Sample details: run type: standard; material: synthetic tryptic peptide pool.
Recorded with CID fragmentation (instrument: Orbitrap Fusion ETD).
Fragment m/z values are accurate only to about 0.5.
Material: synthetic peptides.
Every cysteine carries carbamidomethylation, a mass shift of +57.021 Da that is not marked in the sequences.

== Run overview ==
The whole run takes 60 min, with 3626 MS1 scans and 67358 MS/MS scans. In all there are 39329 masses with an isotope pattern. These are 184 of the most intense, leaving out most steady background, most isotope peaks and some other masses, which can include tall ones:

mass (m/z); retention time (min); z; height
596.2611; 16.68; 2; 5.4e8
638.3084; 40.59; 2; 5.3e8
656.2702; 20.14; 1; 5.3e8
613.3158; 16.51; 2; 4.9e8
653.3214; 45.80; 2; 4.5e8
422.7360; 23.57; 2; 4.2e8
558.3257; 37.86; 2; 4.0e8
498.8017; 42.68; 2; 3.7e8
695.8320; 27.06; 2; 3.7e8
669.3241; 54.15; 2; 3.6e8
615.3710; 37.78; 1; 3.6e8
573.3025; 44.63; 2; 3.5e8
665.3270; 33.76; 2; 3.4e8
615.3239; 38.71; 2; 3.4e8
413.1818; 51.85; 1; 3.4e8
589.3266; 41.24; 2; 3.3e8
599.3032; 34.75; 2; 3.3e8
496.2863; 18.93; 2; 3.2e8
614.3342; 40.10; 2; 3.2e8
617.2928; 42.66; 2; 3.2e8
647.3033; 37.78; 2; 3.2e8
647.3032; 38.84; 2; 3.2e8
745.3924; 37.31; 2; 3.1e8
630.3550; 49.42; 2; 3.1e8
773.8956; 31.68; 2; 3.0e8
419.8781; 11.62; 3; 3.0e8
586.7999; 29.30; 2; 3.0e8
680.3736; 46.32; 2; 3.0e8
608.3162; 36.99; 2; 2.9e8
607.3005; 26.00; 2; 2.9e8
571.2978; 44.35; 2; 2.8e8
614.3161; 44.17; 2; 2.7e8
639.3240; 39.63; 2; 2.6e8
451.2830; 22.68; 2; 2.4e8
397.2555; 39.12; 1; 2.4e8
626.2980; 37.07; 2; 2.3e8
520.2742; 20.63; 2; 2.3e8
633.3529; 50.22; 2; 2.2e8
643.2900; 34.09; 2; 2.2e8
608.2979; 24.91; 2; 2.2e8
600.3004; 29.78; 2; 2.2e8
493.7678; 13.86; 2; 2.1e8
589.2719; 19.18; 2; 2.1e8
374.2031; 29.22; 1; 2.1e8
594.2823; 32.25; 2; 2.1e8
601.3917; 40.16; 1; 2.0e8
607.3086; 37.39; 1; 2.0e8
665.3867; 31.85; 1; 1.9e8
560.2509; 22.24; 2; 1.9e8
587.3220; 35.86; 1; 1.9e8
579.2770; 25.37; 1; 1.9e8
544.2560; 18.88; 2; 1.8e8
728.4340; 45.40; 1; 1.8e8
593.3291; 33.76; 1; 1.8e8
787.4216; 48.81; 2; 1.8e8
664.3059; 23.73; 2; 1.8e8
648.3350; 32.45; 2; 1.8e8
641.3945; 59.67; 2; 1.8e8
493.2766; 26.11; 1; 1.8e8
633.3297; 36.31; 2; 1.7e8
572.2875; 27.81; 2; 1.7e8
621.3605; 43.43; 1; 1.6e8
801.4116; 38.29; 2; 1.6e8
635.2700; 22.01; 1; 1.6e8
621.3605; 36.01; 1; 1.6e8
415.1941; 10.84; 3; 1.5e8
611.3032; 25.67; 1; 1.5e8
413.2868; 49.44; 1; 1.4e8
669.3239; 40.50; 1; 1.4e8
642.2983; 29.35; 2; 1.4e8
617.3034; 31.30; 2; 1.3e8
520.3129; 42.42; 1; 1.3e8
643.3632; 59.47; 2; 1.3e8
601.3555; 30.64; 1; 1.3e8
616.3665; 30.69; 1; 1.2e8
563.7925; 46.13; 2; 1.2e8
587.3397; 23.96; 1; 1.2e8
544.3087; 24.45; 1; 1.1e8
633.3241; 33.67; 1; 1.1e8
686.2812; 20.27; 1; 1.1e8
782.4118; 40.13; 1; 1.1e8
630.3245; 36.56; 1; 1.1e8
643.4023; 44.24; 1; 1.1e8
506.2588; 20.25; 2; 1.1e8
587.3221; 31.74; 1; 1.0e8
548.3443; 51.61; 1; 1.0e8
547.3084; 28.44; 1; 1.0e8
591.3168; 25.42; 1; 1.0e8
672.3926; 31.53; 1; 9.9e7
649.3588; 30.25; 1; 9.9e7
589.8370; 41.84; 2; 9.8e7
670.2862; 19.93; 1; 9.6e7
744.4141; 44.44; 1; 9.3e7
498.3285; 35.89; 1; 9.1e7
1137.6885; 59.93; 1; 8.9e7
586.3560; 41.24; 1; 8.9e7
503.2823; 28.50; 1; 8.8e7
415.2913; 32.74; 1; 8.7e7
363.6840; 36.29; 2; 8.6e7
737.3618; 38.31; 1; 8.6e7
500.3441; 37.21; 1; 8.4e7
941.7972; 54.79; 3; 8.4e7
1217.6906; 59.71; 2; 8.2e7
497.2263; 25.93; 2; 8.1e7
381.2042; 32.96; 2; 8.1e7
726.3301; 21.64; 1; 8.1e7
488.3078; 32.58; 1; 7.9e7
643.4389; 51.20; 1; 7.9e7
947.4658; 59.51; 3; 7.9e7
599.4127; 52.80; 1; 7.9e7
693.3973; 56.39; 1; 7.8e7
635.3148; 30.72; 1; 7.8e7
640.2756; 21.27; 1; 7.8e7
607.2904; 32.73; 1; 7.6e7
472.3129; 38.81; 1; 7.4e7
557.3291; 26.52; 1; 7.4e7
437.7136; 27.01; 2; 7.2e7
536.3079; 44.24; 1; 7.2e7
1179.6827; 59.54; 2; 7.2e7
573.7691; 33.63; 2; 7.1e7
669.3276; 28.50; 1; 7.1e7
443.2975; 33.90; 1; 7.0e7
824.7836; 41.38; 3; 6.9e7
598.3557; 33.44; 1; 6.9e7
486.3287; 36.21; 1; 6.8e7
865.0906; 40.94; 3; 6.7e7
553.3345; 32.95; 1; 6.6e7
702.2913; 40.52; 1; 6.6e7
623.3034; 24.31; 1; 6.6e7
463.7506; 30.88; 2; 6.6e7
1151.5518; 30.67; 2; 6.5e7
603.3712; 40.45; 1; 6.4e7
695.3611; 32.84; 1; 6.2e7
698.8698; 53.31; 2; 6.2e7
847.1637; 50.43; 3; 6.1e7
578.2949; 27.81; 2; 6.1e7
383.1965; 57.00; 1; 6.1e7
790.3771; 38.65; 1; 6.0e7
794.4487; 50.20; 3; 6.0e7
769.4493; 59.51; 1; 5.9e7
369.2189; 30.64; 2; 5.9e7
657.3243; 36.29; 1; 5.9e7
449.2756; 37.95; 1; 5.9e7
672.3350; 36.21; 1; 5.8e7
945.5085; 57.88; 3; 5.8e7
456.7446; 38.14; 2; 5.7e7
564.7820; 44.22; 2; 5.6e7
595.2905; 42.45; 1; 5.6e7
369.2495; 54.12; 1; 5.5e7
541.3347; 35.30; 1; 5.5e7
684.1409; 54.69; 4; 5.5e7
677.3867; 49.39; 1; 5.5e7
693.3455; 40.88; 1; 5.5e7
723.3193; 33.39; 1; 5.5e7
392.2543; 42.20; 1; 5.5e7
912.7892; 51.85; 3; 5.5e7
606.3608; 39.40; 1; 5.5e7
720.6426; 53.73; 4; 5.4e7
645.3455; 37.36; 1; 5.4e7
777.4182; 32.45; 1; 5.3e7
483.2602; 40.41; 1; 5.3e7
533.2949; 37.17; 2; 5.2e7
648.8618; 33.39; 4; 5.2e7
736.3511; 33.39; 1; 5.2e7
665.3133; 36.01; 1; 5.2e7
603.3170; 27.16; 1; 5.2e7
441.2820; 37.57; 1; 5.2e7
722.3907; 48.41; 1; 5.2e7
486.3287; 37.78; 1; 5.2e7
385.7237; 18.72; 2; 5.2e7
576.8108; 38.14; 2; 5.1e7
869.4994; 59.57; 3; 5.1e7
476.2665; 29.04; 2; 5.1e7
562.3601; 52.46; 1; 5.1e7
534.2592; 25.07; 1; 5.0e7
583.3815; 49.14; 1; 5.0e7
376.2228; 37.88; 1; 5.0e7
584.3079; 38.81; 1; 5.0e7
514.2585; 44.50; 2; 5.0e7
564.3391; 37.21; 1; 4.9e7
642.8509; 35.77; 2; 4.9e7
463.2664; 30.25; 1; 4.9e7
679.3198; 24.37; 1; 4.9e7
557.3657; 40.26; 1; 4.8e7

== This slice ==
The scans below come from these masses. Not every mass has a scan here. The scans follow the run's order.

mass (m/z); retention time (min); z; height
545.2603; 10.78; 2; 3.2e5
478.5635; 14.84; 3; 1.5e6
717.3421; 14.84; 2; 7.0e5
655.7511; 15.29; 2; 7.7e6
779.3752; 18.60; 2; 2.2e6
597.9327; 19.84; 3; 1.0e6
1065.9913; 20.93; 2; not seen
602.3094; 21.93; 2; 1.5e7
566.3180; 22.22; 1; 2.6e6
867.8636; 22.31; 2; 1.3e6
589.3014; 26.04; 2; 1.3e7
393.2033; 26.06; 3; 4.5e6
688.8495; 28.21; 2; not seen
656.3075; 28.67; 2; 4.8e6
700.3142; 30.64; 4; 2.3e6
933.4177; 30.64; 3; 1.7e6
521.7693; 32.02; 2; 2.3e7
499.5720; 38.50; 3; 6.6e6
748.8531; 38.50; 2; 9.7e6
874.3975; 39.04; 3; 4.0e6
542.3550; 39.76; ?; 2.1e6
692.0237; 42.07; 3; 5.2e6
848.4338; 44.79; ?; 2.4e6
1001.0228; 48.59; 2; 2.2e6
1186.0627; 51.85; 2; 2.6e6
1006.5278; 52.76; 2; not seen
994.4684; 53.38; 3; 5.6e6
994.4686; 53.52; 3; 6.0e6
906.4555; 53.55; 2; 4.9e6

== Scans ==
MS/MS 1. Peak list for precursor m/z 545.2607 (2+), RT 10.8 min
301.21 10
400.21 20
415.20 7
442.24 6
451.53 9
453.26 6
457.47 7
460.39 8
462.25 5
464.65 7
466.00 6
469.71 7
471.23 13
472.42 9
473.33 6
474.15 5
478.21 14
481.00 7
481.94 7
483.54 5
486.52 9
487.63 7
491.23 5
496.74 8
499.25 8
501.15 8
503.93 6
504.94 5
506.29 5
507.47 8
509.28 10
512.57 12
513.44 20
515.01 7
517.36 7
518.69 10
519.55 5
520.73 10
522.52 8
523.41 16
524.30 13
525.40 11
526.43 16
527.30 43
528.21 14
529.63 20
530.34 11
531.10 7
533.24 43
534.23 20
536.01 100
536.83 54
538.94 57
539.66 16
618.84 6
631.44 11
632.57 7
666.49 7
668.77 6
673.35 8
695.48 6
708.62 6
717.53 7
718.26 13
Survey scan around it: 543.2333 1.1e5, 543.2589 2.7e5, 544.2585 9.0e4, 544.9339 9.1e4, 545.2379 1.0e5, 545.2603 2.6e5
Matched peaks: no ion series assigned
Assignment: no confident match

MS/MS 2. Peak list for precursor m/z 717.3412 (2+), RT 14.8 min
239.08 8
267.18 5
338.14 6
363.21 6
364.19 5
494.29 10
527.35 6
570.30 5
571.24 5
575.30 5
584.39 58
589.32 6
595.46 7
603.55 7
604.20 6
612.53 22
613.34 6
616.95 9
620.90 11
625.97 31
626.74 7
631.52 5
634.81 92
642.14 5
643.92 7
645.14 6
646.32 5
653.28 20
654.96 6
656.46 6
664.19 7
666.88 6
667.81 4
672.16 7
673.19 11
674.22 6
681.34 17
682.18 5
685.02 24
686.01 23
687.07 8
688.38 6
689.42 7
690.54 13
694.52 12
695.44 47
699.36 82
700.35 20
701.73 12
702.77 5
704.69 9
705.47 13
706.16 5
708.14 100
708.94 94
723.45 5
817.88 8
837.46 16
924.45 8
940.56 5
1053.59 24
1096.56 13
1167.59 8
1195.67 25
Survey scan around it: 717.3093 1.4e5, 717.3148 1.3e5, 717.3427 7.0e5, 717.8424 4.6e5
Matched peaks: 267.18 = y2 +TF, 940.56 = y8, 1096.56 = y9 +R, 1195.67 = y10 +V, 666.88 = y11²⁺ +H, 239.08 = b2 +TH, 338.14 = b3 +V, 494.29 = b4 +R, 595.46 = b5 +T, 723.45 = b6 +Q, 837.46 = b7 +N, 924.45 = b8 +S, 1053.59 = b9 +E, 1167.59 = b10 +N, 584.39 = b10²⁺, 634.81 = b11²⁺ +T, 363.21 = y3-H2O, 705.47 = b6-H2O, 625.97 = b11-H2O²⁺, 695.44 = a6, 708.14 = precursor-H2O²⁺
Assignment: THVRTQNSENTF
Confidence: secure, 99%

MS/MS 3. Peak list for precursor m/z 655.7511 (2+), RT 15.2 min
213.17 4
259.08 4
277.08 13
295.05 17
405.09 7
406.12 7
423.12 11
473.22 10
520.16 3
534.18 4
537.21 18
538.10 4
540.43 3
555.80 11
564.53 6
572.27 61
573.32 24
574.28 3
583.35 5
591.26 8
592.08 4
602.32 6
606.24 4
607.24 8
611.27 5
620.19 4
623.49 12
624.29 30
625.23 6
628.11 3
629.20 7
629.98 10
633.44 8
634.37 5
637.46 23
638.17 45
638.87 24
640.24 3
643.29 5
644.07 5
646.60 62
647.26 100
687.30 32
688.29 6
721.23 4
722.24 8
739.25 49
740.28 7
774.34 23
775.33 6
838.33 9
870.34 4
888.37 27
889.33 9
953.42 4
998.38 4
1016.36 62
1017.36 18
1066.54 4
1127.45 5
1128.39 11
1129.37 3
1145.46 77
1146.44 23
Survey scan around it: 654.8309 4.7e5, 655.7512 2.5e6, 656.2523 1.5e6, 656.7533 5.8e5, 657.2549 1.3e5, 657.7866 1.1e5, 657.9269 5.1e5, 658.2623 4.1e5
Matched peaks: 295.05 = y2 +EM[+15.9949], 423.12 = y3 +Q, 537.21 = y4 +N, 624.29 = y5 +S, 739.25 = y6 +D, 838.33 = y7 +V, 953.42 = y8 +D, 473.22 = b4, 572.27 = b5 +V, 687.30 = b6 +D, 774.34 = b7 +S, 888.37 = b8 +N, 1016.36 = b9 +Q, 1145.46 = b10 +E, 277.08 = y2-H2O, 405.09 = y3-H2O, 406.12 = y3-NH3, 520.16 = y4-NH3, 606.24 = y5-H2O, 607.24 = y5-NH3, 721.23 = y6-H2O, 722.24 = y6-NH3, 870.34 = b8-H2O, 998.38 = b9-H2O, 1127.45 = b10-H2O, 1128.39 = b10-NH3, 646.60 = precursor-H2O²⁺, 538.10 = y4 iso1, 573.32 = b5 iso1, 625.23 = y5 iso1, 688.29 = b6 iso1, 740.28 = y6 iso1, 775.33 = b7 iso1, 889.33 = b8 iso1, 1017.36 = b9 iso1, 1129.37 = b10-NH3 iso1, 1146.44 = b10 iso1
Assignment: HGYDVDSNQEM[+15.9949]
Confidence: secure, 99%

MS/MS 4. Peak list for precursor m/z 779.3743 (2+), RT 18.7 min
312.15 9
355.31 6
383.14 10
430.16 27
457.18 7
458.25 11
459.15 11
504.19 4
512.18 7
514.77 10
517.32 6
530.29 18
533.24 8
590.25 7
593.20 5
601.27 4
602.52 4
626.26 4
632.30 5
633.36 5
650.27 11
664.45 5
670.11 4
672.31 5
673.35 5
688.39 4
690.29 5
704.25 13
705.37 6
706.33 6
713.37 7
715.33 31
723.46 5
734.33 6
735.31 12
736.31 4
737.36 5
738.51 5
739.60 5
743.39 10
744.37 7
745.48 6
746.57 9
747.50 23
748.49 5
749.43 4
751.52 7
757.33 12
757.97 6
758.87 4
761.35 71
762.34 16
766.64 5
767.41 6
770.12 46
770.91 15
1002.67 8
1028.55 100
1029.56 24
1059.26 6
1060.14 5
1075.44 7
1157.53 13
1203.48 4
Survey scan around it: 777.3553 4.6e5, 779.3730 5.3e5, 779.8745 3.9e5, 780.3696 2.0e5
Matched peaks: 504.19 = y4, 1028.55 = y9, 514.77 = y9²⁺, 1157.53 = y10 +E, 650.27 = y12²⁺ +AA, 715.33 = y13²⁺ +E, 530.29 = b5, 312.15 = b3-H2O, 383.14 = b4-H2O, 512.18 = b5-H2O, 770.12 = precursor-H2O²⁺, 1029.56 = y9 iso1
Assignment: EEAAEPGEQLQTQK
Confidence: probable, 90%

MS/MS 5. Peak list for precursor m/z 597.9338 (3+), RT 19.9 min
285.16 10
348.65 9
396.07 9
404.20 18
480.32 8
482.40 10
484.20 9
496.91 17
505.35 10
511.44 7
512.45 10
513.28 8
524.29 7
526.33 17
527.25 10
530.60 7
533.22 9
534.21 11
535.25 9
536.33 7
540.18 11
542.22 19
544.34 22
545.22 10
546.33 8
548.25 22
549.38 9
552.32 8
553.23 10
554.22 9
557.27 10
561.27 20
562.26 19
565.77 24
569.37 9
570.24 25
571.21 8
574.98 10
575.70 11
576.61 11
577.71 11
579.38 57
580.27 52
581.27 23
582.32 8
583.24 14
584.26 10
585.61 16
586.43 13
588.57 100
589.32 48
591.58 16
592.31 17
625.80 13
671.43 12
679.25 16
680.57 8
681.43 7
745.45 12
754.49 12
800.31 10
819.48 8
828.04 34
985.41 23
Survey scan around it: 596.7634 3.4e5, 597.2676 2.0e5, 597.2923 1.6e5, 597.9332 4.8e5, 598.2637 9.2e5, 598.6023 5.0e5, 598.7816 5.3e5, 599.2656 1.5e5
Matched peaks: 671.43 = y5, 800.31 = y6 +E, 985.41 = y8 +GQ, 557.27 = y9²⁺ +Q, 754.49 = y12²⁺ +EQH, 828.04 = y13²⁺ +F, 285.16 = b2 +HF, 679.25 = b5 +EQH, 404.20 = b6²⁺ +Q, 496.91 = b8²⁺ +GQ, 561.27 = b9²⁺ +E, 542.22 = y4 or b4, 552.32 = b9-H2O²⁺ or y13³⁺, 625.80 = y10²⁺ or b10²⁺
Assignment: HFEQHQGQEEGYFR
Confidence: secure, 99%

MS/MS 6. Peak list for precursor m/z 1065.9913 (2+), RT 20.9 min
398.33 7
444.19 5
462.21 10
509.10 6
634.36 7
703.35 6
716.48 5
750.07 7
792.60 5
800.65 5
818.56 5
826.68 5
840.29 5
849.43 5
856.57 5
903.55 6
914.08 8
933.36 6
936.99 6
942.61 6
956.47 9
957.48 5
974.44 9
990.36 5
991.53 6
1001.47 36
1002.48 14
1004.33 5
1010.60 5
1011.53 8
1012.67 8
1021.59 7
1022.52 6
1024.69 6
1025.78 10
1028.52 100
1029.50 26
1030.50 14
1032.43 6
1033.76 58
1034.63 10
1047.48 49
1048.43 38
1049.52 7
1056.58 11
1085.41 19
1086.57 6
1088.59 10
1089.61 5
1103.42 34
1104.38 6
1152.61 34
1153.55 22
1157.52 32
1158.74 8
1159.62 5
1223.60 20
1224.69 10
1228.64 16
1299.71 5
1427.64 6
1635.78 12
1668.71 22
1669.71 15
Against scan 4, this peptide measures about 573.23 Da heavier. Recurring here: that scan's y9 and y10. Shifted by that mass: that scan's b5 to 1103.42 (b11 here).
Matched peaks: 1028.52 = y9, 1157.52 = y10 +E, 1228.64 = y11 +A, 1299.71 = y12 +A, 703.35 = b7, 974.44 = b10 +EAA, 1103.42 = b11 +E, 856.57 = y7-H2O, 1010.60 = y9-H2O, 1011.53 = y9-NH3, 956.47 = b10-H2O, 1085.41 = b11-H2O, 1029.50 = y9 iso1, 1086.57 = b11-H2O iso1, 1104.38 = b11 iso1
Assignment: TADGQTEEAAEPGEQLQTQK
Confidence: probable, 90%

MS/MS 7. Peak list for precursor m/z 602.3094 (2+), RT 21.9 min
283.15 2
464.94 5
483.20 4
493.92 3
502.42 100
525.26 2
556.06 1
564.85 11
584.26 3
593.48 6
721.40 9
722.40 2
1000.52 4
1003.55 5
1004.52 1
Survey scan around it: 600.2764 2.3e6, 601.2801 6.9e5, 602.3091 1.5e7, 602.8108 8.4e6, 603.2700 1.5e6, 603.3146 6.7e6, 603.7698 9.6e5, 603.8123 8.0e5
Matched peaks: 525.26 = y5, 721.40 = y7 +PV, 1003.55 = y10 +PGQ, 502.42 = y10²⁺, 483.20 = b5, 1000.52 = b10, 564.85 = b11²⁺ +Q, 593.48 = precursor-H2O²⁺, 722.40 = y7 iso1, 1004.52 = y10 iso1
Assignment: AEPGQPVHALQG
Confidence: probable, 90%

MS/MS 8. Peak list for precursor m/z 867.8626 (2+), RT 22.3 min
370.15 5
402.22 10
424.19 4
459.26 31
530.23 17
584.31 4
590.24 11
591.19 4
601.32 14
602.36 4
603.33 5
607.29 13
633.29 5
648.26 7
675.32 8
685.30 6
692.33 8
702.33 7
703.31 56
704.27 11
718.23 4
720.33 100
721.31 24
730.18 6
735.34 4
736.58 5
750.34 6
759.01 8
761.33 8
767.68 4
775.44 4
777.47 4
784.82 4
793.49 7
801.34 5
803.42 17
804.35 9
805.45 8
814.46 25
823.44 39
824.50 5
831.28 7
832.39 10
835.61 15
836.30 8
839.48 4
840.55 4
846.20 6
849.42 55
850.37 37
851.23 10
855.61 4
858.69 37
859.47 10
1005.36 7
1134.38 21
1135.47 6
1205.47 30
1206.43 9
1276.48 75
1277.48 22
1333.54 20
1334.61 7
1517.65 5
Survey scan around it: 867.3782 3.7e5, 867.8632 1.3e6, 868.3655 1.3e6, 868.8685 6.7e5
Matched peaks: 402.22 = y4, 459.26 = y5 +G, 530.23 = y6 +A, 601.32 = y7 +A, 1277.48 = y13, 761.33 = b6, 1005.36 = b8 +DE, 1134.38 = b9 +E, 1205.47 = b10 +A, 1276.48 = b11 +A, 1333.54 = b12 +G, 1517.65 = b14 +PS, 823.44 = b15²⁺ +Q, 584.31 = y7-NH3, 814.46 = b15-H2O²⁺, 858.69 = precursor-H2O²⁺, 602.36 = y7 iso1, 1135.47 = b9 iso1, 1206.43 = b10 iso1, 1334.61 = b12 iso1
Assignment: DRWSSEDEEAAGPSQA
Confidence: secure, 99%

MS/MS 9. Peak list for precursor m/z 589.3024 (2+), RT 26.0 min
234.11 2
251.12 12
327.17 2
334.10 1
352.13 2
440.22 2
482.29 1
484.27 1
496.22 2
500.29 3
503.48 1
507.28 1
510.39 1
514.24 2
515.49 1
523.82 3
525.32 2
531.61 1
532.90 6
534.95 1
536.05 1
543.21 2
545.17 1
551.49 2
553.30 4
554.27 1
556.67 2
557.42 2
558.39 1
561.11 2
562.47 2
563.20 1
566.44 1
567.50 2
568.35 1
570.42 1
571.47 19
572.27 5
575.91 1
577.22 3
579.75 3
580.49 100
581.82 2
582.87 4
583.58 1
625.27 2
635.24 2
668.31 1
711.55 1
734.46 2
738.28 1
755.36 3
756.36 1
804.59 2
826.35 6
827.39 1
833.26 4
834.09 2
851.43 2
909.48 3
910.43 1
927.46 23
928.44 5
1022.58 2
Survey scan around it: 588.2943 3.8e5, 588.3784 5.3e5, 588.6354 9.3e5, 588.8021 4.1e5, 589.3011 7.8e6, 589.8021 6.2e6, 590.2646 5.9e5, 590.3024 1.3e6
Matched peaks: 327.17 = y3 +GNH, 553.30 = y5 +LL, 755.36 = y7 +SD, 826.35 = y8 +A, 927.46 = y9 +T, 532.90 = y10²⁺ +H, 251.12 = b2 +LH, 352.13 = b3 +T, 851.43 = b8, 909.48 = y9-H2O, 523.82 = y10-H2O²⁺, 234.11 = b2-NH3, 580.49 = precursor-H2O²⁺, 554.27 = y5 iso1, 756.36 = y7 iso1, 827.39 = y8 iso1, 928.44 = y9 iso1
Assignment: LHTASDLLGNH
Confidence: secure, 99%

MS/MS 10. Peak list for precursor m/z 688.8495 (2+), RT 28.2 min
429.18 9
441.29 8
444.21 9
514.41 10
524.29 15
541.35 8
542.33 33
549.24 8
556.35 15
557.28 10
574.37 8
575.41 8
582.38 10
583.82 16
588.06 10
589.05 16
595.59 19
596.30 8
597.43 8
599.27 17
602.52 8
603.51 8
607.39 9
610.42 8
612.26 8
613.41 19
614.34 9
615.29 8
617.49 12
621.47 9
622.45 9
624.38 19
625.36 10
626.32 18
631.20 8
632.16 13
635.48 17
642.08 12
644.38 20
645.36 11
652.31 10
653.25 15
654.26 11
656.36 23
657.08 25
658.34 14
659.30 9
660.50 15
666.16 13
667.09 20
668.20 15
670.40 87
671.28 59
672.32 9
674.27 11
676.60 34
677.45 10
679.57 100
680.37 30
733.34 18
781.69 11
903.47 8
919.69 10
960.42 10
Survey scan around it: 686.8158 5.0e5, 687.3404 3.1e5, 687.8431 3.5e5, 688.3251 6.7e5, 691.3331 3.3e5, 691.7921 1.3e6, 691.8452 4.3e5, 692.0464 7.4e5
Matched peaks: 549.24 = y5, 733.34 = y7 +AL, 903.47 = y9 +GI, 960.42 = y10 +G, 644.38 = b7, 626.32 = b7-H2O, 679.57 = precursor-H2O²⁺
Assignment: SVTEGGIALDETGK
Confidence: favoured, 75%

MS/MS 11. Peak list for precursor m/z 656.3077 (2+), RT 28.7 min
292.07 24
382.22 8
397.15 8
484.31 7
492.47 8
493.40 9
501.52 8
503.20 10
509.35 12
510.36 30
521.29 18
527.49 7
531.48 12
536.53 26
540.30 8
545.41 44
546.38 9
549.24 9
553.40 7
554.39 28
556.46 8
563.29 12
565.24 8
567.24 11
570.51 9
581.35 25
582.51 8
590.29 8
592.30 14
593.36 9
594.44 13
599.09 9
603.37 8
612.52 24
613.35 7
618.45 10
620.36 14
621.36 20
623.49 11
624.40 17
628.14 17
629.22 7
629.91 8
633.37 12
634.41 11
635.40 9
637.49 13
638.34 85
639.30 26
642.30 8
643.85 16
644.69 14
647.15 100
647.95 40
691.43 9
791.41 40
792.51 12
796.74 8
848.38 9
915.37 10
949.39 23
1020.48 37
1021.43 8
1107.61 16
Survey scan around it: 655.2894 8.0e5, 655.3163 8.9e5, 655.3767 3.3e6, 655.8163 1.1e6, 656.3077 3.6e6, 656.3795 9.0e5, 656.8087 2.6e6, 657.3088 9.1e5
Matched peaks: 292.07 = y2 +SW, 521.29 = y5 +GTA, 691.43 = y7 +GI, 915.37 = y9 +SH, 397.15 = b4, 484.31 = b5 +S, 621.36 = b6 +H, 791.41 = b8 +GI, 848.38 = b9 +G, 949.39 = b10 +T, 1020.48 = b11 +A, 1107.61 = b12 +S, 503.20 = y5-H2O, 603.37 = b6-H2O, 647.15 = precursor-H2O²⁺, 792.51 = b8 iso1, 1021.43 = b11 iso1
Assignment: GPNQSHGIGTASW
Confidence: secure, 99%

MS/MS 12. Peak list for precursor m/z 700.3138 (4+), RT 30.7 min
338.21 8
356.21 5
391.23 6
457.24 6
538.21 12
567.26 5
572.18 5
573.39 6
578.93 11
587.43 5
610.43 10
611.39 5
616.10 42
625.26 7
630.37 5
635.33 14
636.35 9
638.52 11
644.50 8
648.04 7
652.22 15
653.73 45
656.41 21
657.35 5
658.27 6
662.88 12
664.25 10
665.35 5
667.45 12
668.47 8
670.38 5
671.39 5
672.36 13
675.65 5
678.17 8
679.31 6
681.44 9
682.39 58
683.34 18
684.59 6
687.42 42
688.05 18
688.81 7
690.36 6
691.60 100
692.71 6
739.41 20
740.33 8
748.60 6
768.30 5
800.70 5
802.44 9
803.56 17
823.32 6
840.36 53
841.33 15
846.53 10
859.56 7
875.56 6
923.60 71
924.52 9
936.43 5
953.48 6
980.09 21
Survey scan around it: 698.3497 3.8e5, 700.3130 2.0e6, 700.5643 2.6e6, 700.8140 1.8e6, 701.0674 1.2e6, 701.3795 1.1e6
Matched peaks: 391.23 = y3 +ESR, 538.21 = y4 +F, 652.22 = y5 +N, 739.41 = y6 +S, 840.36 = y7 +T, 953.48 = y8 +L, 662.88 = y11²⁺ +ENQ, 768.30 = b7, 681.44 = b12²⁺, 802.44 = b14²⁺ +IE, 859.56 = b15²⁺ +N, 923.60 = b16²⁺ +Q, 616.10 = b16³⁺, 980.09 = b17²⁺ +L, 653.73 = b17³⁺, 687.42 = b18³⁺ +T, 803.56 = b21³⁺ +SNF, 823.32 = y7-NH3, 936.43 = y8-NH3, 635.33 = b6-H2O or y5-NH3, 846.53 = b22³⁺ or y22-H2O³⁺, 740.33 = y6 iso1, 841.33 = y7 iso1
Assignment: DQHSQGDVENNHIENQLTSNFESR
Confidence: secure, 99%

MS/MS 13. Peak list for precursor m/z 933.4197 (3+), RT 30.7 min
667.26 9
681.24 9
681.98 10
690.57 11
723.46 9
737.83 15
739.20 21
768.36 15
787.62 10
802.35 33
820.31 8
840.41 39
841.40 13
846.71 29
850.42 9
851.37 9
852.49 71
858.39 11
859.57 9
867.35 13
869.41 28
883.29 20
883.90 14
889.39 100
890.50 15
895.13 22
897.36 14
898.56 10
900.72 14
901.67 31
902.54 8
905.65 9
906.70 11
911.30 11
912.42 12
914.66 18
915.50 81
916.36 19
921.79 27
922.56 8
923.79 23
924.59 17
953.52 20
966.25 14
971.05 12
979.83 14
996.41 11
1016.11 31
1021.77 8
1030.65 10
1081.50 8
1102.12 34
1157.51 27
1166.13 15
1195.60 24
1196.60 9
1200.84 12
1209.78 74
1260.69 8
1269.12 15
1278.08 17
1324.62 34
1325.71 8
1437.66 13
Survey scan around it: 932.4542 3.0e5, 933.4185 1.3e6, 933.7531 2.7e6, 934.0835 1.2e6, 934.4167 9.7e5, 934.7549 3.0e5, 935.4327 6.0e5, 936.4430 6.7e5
The same neutral mass as scan 12, at another charge and at about the same time. The peaks in common include that scan's b7, b12²⁺, b14²⁺, y7 and y8.
Matched peaks: 840.41 = y7, 953.52 = y8 +L, 1081.50 = y9 +Q, 1195.60 = y10 +N, 1324.62 = y11 +E, 1437.66 = y12 +I, 901.67 = y15²⁺ +NNH, 1016.11 = y17²⁺ +VE, 1102.12 = y19²⁺ +GD, 1166.13 = y20²⁺ +Q, 1209.78 = y21²⁺ +S, 1278.08 = y22²⁺ +H, 852.49 = y22³⁺, 768.36 = b7, 867.35 = b8 +V, 996.41 = b9 +E, 681.24 = b12²⁺ +NNH, 737.83 = b13²⁺ +I, 802.35 = b14²⁺ +E, 1030.65 = b18²⁺, 971.05 = b17-H2O²⁺, 850.42 = b15-H2O²⁺ or b8-NH3, 1269.12 = b22²⁺ or y22-H2O²⁺, 841.40 = y7 iso1, 1196.60 = y10 iso1, 1325.71 = y11 iso1
Assignment: DQHSQGDVENNHIENQLTSNFESR
Confidence: secure, 99%

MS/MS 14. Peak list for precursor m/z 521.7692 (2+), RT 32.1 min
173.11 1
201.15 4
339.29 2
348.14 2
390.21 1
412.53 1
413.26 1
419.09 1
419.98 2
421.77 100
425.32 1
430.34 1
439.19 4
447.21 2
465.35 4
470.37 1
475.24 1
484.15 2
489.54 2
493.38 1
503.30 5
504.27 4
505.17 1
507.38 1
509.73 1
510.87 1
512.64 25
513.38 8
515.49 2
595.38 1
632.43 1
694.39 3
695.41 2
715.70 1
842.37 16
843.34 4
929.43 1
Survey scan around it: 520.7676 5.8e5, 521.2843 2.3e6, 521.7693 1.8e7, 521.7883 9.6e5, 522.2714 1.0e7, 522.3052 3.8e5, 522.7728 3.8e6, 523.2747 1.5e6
Matched peaks: 503.30 = y4, 842.37 = y7 +PNQ, 421.77 = y7²⁺, 465.35 = y8²⁺ +S, 201.15 = b2 +LS, 512.64 = precursor-H2O²⁺, 843.34 = y7 iso1
Assignment: LSPNQSHLF
Confidence: secure, 99%

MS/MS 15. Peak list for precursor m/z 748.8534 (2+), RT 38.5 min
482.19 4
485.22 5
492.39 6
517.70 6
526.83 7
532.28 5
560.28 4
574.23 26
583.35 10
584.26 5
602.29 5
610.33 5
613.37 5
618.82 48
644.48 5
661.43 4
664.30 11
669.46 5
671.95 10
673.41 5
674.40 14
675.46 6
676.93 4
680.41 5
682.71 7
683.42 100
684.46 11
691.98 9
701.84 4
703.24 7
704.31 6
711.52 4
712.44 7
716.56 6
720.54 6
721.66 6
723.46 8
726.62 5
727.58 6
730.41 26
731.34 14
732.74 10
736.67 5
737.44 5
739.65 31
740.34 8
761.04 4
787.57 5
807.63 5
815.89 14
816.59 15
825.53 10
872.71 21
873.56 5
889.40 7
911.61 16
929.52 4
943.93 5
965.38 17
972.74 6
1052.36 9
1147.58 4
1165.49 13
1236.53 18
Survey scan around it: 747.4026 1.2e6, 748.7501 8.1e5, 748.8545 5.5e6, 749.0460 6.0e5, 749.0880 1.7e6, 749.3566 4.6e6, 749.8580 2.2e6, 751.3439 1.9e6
Matched peaks: 532.28 = y5, 574.23 = b5, 965.38 = b8 +YDI, 1052.36 = b9 +S, 1165.49 = b10 +L, 583.35 = b10²⁺, 1236.53 = b11 +A, 618.82 = b11²⁺, 683.42 = b12²⁺ +E, 1147.58 = b10-H2O, 739.65 = precursor-H2O²⁺
Assignment: HPSHDYDISLAEL
Confidence: secure, 99%

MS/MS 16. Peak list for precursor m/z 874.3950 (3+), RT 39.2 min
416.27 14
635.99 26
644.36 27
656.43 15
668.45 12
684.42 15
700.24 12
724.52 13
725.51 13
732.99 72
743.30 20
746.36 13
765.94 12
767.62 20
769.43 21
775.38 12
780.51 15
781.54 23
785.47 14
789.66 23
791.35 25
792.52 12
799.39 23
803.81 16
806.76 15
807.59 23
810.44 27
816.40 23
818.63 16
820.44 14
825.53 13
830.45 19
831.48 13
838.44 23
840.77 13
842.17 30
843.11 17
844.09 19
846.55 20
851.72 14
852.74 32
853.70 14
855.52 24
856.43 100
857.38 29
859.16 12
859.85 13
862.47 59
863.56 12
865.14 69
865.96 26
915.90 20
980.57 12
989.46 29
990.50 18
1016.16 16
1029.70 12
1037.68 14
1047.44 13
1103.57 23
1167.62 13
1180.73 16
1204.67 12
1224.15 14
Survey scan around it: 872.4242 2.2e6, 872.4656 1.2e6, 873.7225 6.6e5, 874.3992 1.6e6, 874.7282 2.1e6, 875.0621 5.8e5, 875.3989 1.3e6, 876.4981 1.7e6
Matched peaks: 416.27 = y4, 644.36 = y6 +DI, 791.35 = y7 +F, 862.47 = y8 +A, 668.45 = y12²⁺, 732.99 = y13²⁺ +E, 818.63 = y16²⁺ +GGG, 1204.67 = y22²⁺, 816.40 = b15²⁺, 915.90 = b17²⁺ +QA, 1103.57 = b20²⁺ +FDI, 1167.62 = b22²⁺ +GA, 1224.15 = b23²⁺ +L, 765.94 = b14²⁺ or y21³⁺, 792.52 = y7 iso1, 863.56 = y8 iso1
Assignment: NVIHYDDEGGGEEDTQAFDIGALR
Confidence: secure, 99%

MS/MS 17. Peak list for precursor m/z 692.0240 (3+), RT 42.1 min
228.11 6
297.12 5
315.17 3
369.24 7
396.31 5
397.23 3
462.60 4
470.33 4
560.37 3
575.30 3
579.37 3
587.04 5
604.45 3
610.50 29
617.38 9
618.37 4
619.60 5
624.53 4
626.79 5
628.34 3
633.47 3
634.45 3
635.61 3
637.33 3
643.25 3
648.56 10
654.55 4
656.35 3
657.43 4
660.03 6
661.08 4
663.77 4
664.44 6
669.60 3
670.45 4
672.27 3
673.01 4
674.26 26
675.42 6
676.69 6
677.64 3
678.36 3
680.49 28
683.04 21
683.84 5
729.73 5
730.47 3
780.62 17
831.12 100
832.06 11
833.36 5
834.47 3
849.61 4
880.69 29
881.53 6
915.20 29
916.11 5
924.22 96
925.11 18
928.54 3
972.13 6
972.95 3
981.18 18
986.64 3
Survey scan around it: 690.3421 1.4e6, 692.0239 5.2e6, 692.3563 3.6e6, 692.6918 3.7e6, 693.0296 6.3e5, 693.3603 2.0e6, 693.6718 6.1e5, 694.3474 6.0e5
Matched peaks: 833.36 = y7, 780.62 = y14²⁺, 831.12 = y15²⁺ +T, 880.69 = y16²⁺ +V, 924.22 = y17²⁺ +S, 981.18 = y18²⁺ +N, 228.11 = b2 +IN, 315.17 = b3 +S, 915.20 = y17-H2O²⁺, 610.50 = y17-H2O³⁺, 648.56 = y18-H2O³⁺, 297.12 = b3-H2O
Assignment: INSVTTDNIGLLSQLDHPH
Confidence: secure, 99%

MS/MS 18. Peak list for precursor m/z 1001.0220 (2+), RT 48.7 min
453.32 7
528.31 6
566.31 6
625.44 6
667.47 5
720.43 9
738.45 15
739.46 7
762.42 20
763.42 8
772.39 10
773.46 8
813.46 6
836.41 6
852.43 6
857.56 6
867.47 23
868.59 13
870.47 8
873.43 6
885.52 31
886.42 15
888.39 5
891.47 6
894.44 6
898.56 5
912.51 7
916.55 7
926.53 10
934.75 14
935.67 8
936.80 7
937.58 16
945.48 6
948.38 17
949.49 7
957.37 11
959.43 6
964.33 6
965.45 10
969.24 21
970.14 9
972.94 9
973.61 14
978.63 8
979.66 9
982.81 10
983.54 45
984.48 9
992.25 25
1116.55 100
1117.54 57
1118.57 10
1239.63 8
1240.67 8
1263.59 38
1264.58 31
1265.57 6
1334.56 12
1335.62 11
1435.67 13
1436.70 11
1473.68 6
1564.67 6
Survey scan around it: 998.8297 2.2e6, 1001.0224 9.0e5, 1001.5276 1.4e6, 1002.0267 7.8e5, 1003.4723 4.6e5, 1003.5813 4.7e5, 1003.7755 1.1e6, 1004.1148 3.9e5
Matched peaks: 528.31 = y5, 762.42 = y7 +PH, 891.47 = y8 +E, 948.38 = y9 +G, 1116.55 = y11 +PA, 1263.59 = y12 +F, 1334.56 = y13 +A, 1435.67 = y14 +T, 1564.67 = y15 +E, 566.31 = b5, 667.47 = b6 +T, 738.45 = b7 +A, 885.52 = b8 +F, 1239.63 = b12, 1473.68 = b14 +PH, 934.75 = b18²⁺, 873.43 = y8-H2O, 720.43 = b7-H2O, 867.47 = b8-H2O, 857.56 = a8, 992.25 = precursor-H2O²⁺, 739.46 = b7 iso1, 763.42 = y7 iso1, 868.59 = b8-H2O iso1, 886.42 = b8 iso1, 949.49 = y9 iso1, 1117.54 = y11 iso1, 1240.67 = b12 iso1, 1264.58 = y12 iso1, 1335.62 = y13 iso1, 1436.70 = y14 iso1
Assignment: LPILETAFPAGEPHPSPLD
Confidence: secure, 99%

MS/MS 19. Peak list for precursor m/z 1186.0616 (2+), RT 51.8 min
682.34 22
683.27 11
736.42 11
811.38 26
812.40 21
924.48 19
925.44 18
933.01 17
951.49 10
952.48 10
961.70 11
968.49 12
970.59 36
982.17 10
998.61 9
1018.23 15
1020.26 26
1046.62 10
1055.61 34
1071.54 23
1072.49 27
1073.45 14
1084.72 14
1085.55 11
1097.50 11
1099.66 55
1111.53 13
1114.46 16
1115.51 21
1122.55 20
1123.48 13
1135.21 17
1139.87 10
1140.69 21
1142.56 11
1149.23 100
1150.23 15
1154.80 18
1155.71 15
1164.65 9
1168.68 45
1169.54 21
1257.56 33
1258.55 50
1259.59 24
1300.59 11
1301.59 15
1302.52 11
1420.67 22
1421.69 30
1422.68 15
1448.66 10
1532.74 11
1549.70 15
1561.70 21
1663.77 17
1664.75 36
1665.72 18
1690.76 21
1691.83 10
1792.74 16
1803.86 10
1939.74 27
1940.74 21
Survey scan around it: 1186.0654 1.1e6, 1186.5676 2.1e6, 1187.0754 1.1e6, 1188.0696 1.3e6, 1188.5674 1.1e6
Matched peaks: 682.34 = y6, 811.38 = y7 +E, 924.48 = y8 +L, 1071.54 = y9 +F, 1257.56 = y11 +GE, 1420.67 = y12 +Y, 1663.77 = y14 +DQ, 951.49 = b8, 1114.46 = b9 +Y, 1300.59 = b11 +GE, 1097.50 = b9-NH3, 1532.74 = a13, 683.27 = y6 iso1
Assignment: YVAVFQDQYGEFLELQHEVG
Confidence: probable, 90%

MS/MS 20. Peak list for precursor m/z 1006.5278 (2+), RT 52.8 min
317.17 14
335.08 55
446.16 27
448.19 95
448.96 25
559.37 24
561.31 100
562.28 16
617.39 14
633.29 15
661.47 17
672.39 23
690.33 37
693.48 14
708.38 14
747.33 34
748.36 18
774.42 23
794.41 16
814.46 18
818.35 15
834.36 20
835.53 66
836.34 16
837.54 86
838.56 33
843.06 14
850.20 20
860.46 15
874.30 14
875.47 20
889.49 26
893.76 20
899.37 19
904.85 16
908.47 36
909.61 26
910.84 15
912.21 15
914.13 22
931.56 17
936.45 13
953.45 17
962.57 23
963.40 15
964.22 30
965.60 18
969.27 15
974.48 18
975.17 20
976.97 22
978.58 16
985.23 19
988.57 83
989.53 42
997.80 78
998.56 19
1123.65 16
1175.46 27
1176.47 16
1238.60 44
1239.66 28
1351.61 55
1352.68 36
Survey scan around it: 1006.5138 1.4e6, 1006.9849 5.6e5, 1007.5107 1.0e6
Matched peaks: 837.54 = y7, 908.47 = y8 +A, 1123.65 = y10 +NT, 1238.60 = y11 +D, 1351.61 = y12 +I, 562.28 = b5, 661.47 = b6 +V, 774.42 = b7 +I, 889.49 = b8 +D, 1175.46 = b11 +NTA, 633.29 = a6, 997.80 = precursor-H2O²⁺, 838.56 = y7 iso1, 909.61 = y8 iso1, 1176.47 = b11 iso1, 1239.66 = y11 iso1, 1352.68 = y12 iso1
Assignment: LIYDGVIDNTAPDFLAFK
Confidence: probable, 90%

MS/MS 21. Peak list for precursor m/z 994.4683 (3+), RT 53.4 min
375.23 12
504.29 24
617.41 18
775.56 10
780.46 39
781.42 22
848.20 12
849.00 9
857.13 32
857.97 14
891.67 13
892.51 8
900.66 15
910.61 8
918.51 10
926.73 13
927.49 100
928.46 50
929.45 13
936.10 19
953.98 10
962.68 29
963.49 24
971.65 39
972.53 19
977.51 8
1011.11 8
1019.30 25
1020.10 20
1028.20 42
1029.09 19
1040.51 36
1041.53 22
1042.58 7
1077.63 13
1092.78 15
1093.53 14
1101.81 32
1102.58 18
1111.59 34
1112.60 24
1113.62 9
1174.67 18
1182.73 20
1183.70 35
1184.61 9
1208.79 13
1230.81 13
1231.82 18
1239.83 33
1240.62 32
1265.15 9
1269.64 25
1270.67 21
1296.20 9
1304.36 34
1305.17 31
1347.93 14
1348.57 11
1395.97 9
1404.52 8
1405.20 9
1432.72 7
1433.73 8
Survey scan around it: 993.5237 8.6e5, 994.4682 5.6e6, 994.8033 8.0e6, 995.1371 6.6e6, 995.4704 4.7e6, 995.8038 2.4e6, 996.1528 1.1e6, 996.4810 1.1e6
Matched peaks: 375.23 = y3 +SLR, 504.29 = y4 +E, 617.41 = y5 +L, 780.46 = y6 +Y, 927.49 = y7 +F, 1040.51 = y8 +I, 1111.59 = y9 +A, 1182.73 = y10 +A, 1269.64 = y11 +S, 1432.72 = y12 +Y, 910.61 = y15²⁺ +CLN, 775.56 = b13²⁺, 857.13 = b14²⁺ +Y, 900.66 = b15²⁺ +S, 936.10 = b16²⁺ +A, 971.65 = b17²⁺ +A, 1028.20 = b18²⁺ +I, 1101.81 = b19²⁺ +F, 1239.83 = b21²⁺ +YL, 1304.36 = b22²⁺ +E, 1347.93 = b23²⁺ +S, 1404.52 = b24²⁺ +L, 781.42 = y6 iso1, 928.46 = y7 iso1, 1041.53 = y8 iso1, 1112.60 = y9 iso1, 1270.67 = y11 iso1, 1433.73 = y12 iso1
Assignment: GSLCQSHQTYCLNYSAAIFYLESLR
Confidence: secure, 99%

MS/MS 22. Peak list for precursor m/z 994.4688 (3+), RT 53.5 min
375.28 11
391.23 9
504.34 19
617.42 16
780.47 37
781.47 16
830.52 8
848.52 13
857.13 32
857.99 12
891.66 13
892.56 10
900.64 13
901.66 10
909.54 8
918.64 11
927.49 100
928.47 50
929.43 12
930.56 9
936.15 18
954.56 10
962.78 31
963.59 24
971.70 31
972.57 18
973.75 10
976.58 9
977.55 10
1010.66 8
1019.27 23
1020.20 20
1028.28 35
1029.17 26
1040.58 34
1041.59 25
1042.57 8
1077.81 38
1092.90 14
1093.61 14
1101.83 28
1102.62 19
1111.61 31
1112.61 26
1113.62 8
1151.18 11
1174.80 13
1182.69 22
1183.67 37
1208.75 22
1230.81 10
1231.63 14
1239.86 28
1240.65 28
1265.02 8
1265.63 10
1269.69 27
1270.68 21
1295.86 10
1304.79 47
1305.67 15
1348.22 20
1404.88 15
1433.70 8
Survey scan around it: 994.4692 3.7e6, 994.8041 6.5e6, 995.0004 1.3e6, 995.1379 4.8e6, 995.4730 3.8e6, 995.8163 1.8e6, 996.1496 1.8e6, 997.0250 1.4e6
Same precursor as scan 21 and at about the same time. Recurring here: that scan's y4, y5, y6, y7, y8, y9, y10 and y11.
Matched peaks: 375.28 = y3 +SLR, 504.34 = y4 +E, 617.42 = y5 +L, 780.47 = y6 +Y, 927.49 = y7 +F, 1040.58 = y8 +I, 1111.61 = y9 +A, 1182.69 = y10 +A, 1269.69 = y11 +S, 830.52 = y14²⁺ +LNY, 857.13 = b14²⁺, 900.64 = b15²⁺ +S, 936.15 = b16²⁺ +A, 971.70 = b17²⁺ +A, 1028.28 = b18²⁺ +I, 1101.83 = b19²⁺ +F, 1239.86 = b21²⁺ +YL, 909.54 = y7-H2O, 1093.61 = y9-H2O, 1230.81 = b21-H2O²⁺, 781.47 = y6 iso1, 928.47 = y7 iso1, 1041.59 = y8 iso1, 1112.61 = y9 iso1, 1270.68 = y11 iso1
Assignment: GSLCQSHQTYCLNYSAAIFYLESLR
Confidence: secure, 99%

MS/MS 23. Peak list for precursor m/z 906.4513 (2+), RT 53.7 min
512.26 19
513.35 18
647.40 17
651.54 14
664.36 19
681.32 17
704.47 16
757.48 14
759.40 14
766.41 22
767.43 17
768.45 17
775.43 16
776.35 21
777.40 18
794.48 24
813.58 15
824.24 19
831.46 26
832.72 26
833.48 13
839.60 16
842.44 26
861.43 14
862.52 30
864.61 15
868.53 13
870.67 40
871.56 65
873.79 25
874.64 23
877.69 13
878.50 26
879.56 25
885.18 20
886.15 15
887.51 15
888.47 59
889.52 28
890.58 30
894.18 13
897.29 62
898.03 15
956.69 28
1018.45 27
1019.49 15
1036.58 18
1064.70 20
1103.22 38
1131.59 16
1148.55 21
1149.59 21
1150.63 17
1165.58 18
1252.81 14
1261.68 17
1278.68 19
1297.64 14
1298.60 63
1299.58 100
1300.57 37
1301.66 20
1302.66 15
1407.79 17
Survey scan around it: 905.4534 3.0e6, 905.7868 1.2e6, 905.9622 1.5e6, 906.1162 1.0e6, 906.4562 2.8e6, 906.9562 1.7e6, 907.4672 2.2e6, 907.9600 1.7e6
Matched peaks: 647.40 = y5, 776.35 = y6 +E, 1018.45 = y8 +IE, 1131.59 = y9 +L, 842.44 = y14²⁺, 681.32 = b6, 794.48 = b7 +L, 1036.58 = b9 +IE, 1165.58 = b10 +E, 1278.68 = b11 +L, 1407.79 = b12 +E, 1297.64 = y11-H2O, 664.36 = b6-NH3, 890.58 = b8-NH3, 1148.55 = b10-NH3, 1261.68 = b11-NH3, 897.29 = precursor-H2O²⁺, 1019.49 = y8 iso1
Assignment: QRDPLALIEELEQEE
Confidence: secure, 99%

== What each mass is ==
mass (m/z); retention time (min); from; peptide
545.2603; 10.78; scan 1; not assigned
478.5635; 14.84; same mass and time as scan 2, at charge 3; THVRTQNSENTF
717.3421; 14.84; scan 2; THVRTQNSENTF
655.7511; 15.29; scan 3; HGYDVDSNQEM[+15.9949]
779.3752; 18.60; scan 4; EEAAEPGEQLQTQK
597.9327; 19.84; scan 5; HFEQHQGQEEGYFR
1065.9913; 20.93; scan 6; TADGQTEEAAEPGEQLQTQK
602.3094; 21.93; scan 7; AEPGQPVHALQG
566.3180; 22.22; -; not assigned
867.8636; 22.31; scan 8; DRWSSEDEEAAGPSQA
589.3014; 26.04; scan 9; LHTASDLLGNH
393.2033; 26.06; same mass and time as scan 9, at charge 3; LHTASDLLGNH
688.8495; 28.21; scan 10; SVTEGGIALDETGK (uncertain)
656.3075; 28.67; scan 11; GPNQSHGIGTASW
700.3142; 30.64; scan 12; DQHSQGDVENNHIENQLTSNFESR
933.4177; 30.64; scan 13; DQHSQGDVENNHIENQLTSNFESR
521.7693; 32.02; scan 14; LSPNQSHLF
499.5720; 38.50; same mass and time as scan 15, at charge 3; HPSHDYDISLAEL
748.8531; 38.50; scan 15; HPSHDYDISLAEL
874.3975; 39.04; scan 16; NVIHYDDEGGGEEDTQAFDIGALR
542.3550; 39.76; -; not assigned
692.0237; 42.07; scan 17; INSVTTDNIGLLSQLDHPH
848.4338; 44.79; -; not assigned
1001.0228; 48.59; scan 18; LPILETAFPAGEPHPSPLD
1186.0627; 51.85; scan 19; YVAVFQDQYGEFLELQHEVG
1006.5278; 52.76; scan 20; LIYDGVIDNTAPDFLAFK
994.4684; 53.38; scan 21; GSLCQSHQTYCLNYSAAIFYLESLR
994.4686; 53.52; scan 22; GSLCQSHQTYCLNYSAAIFYLESLR
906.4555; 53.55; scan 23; QRDPLALIEELEQEE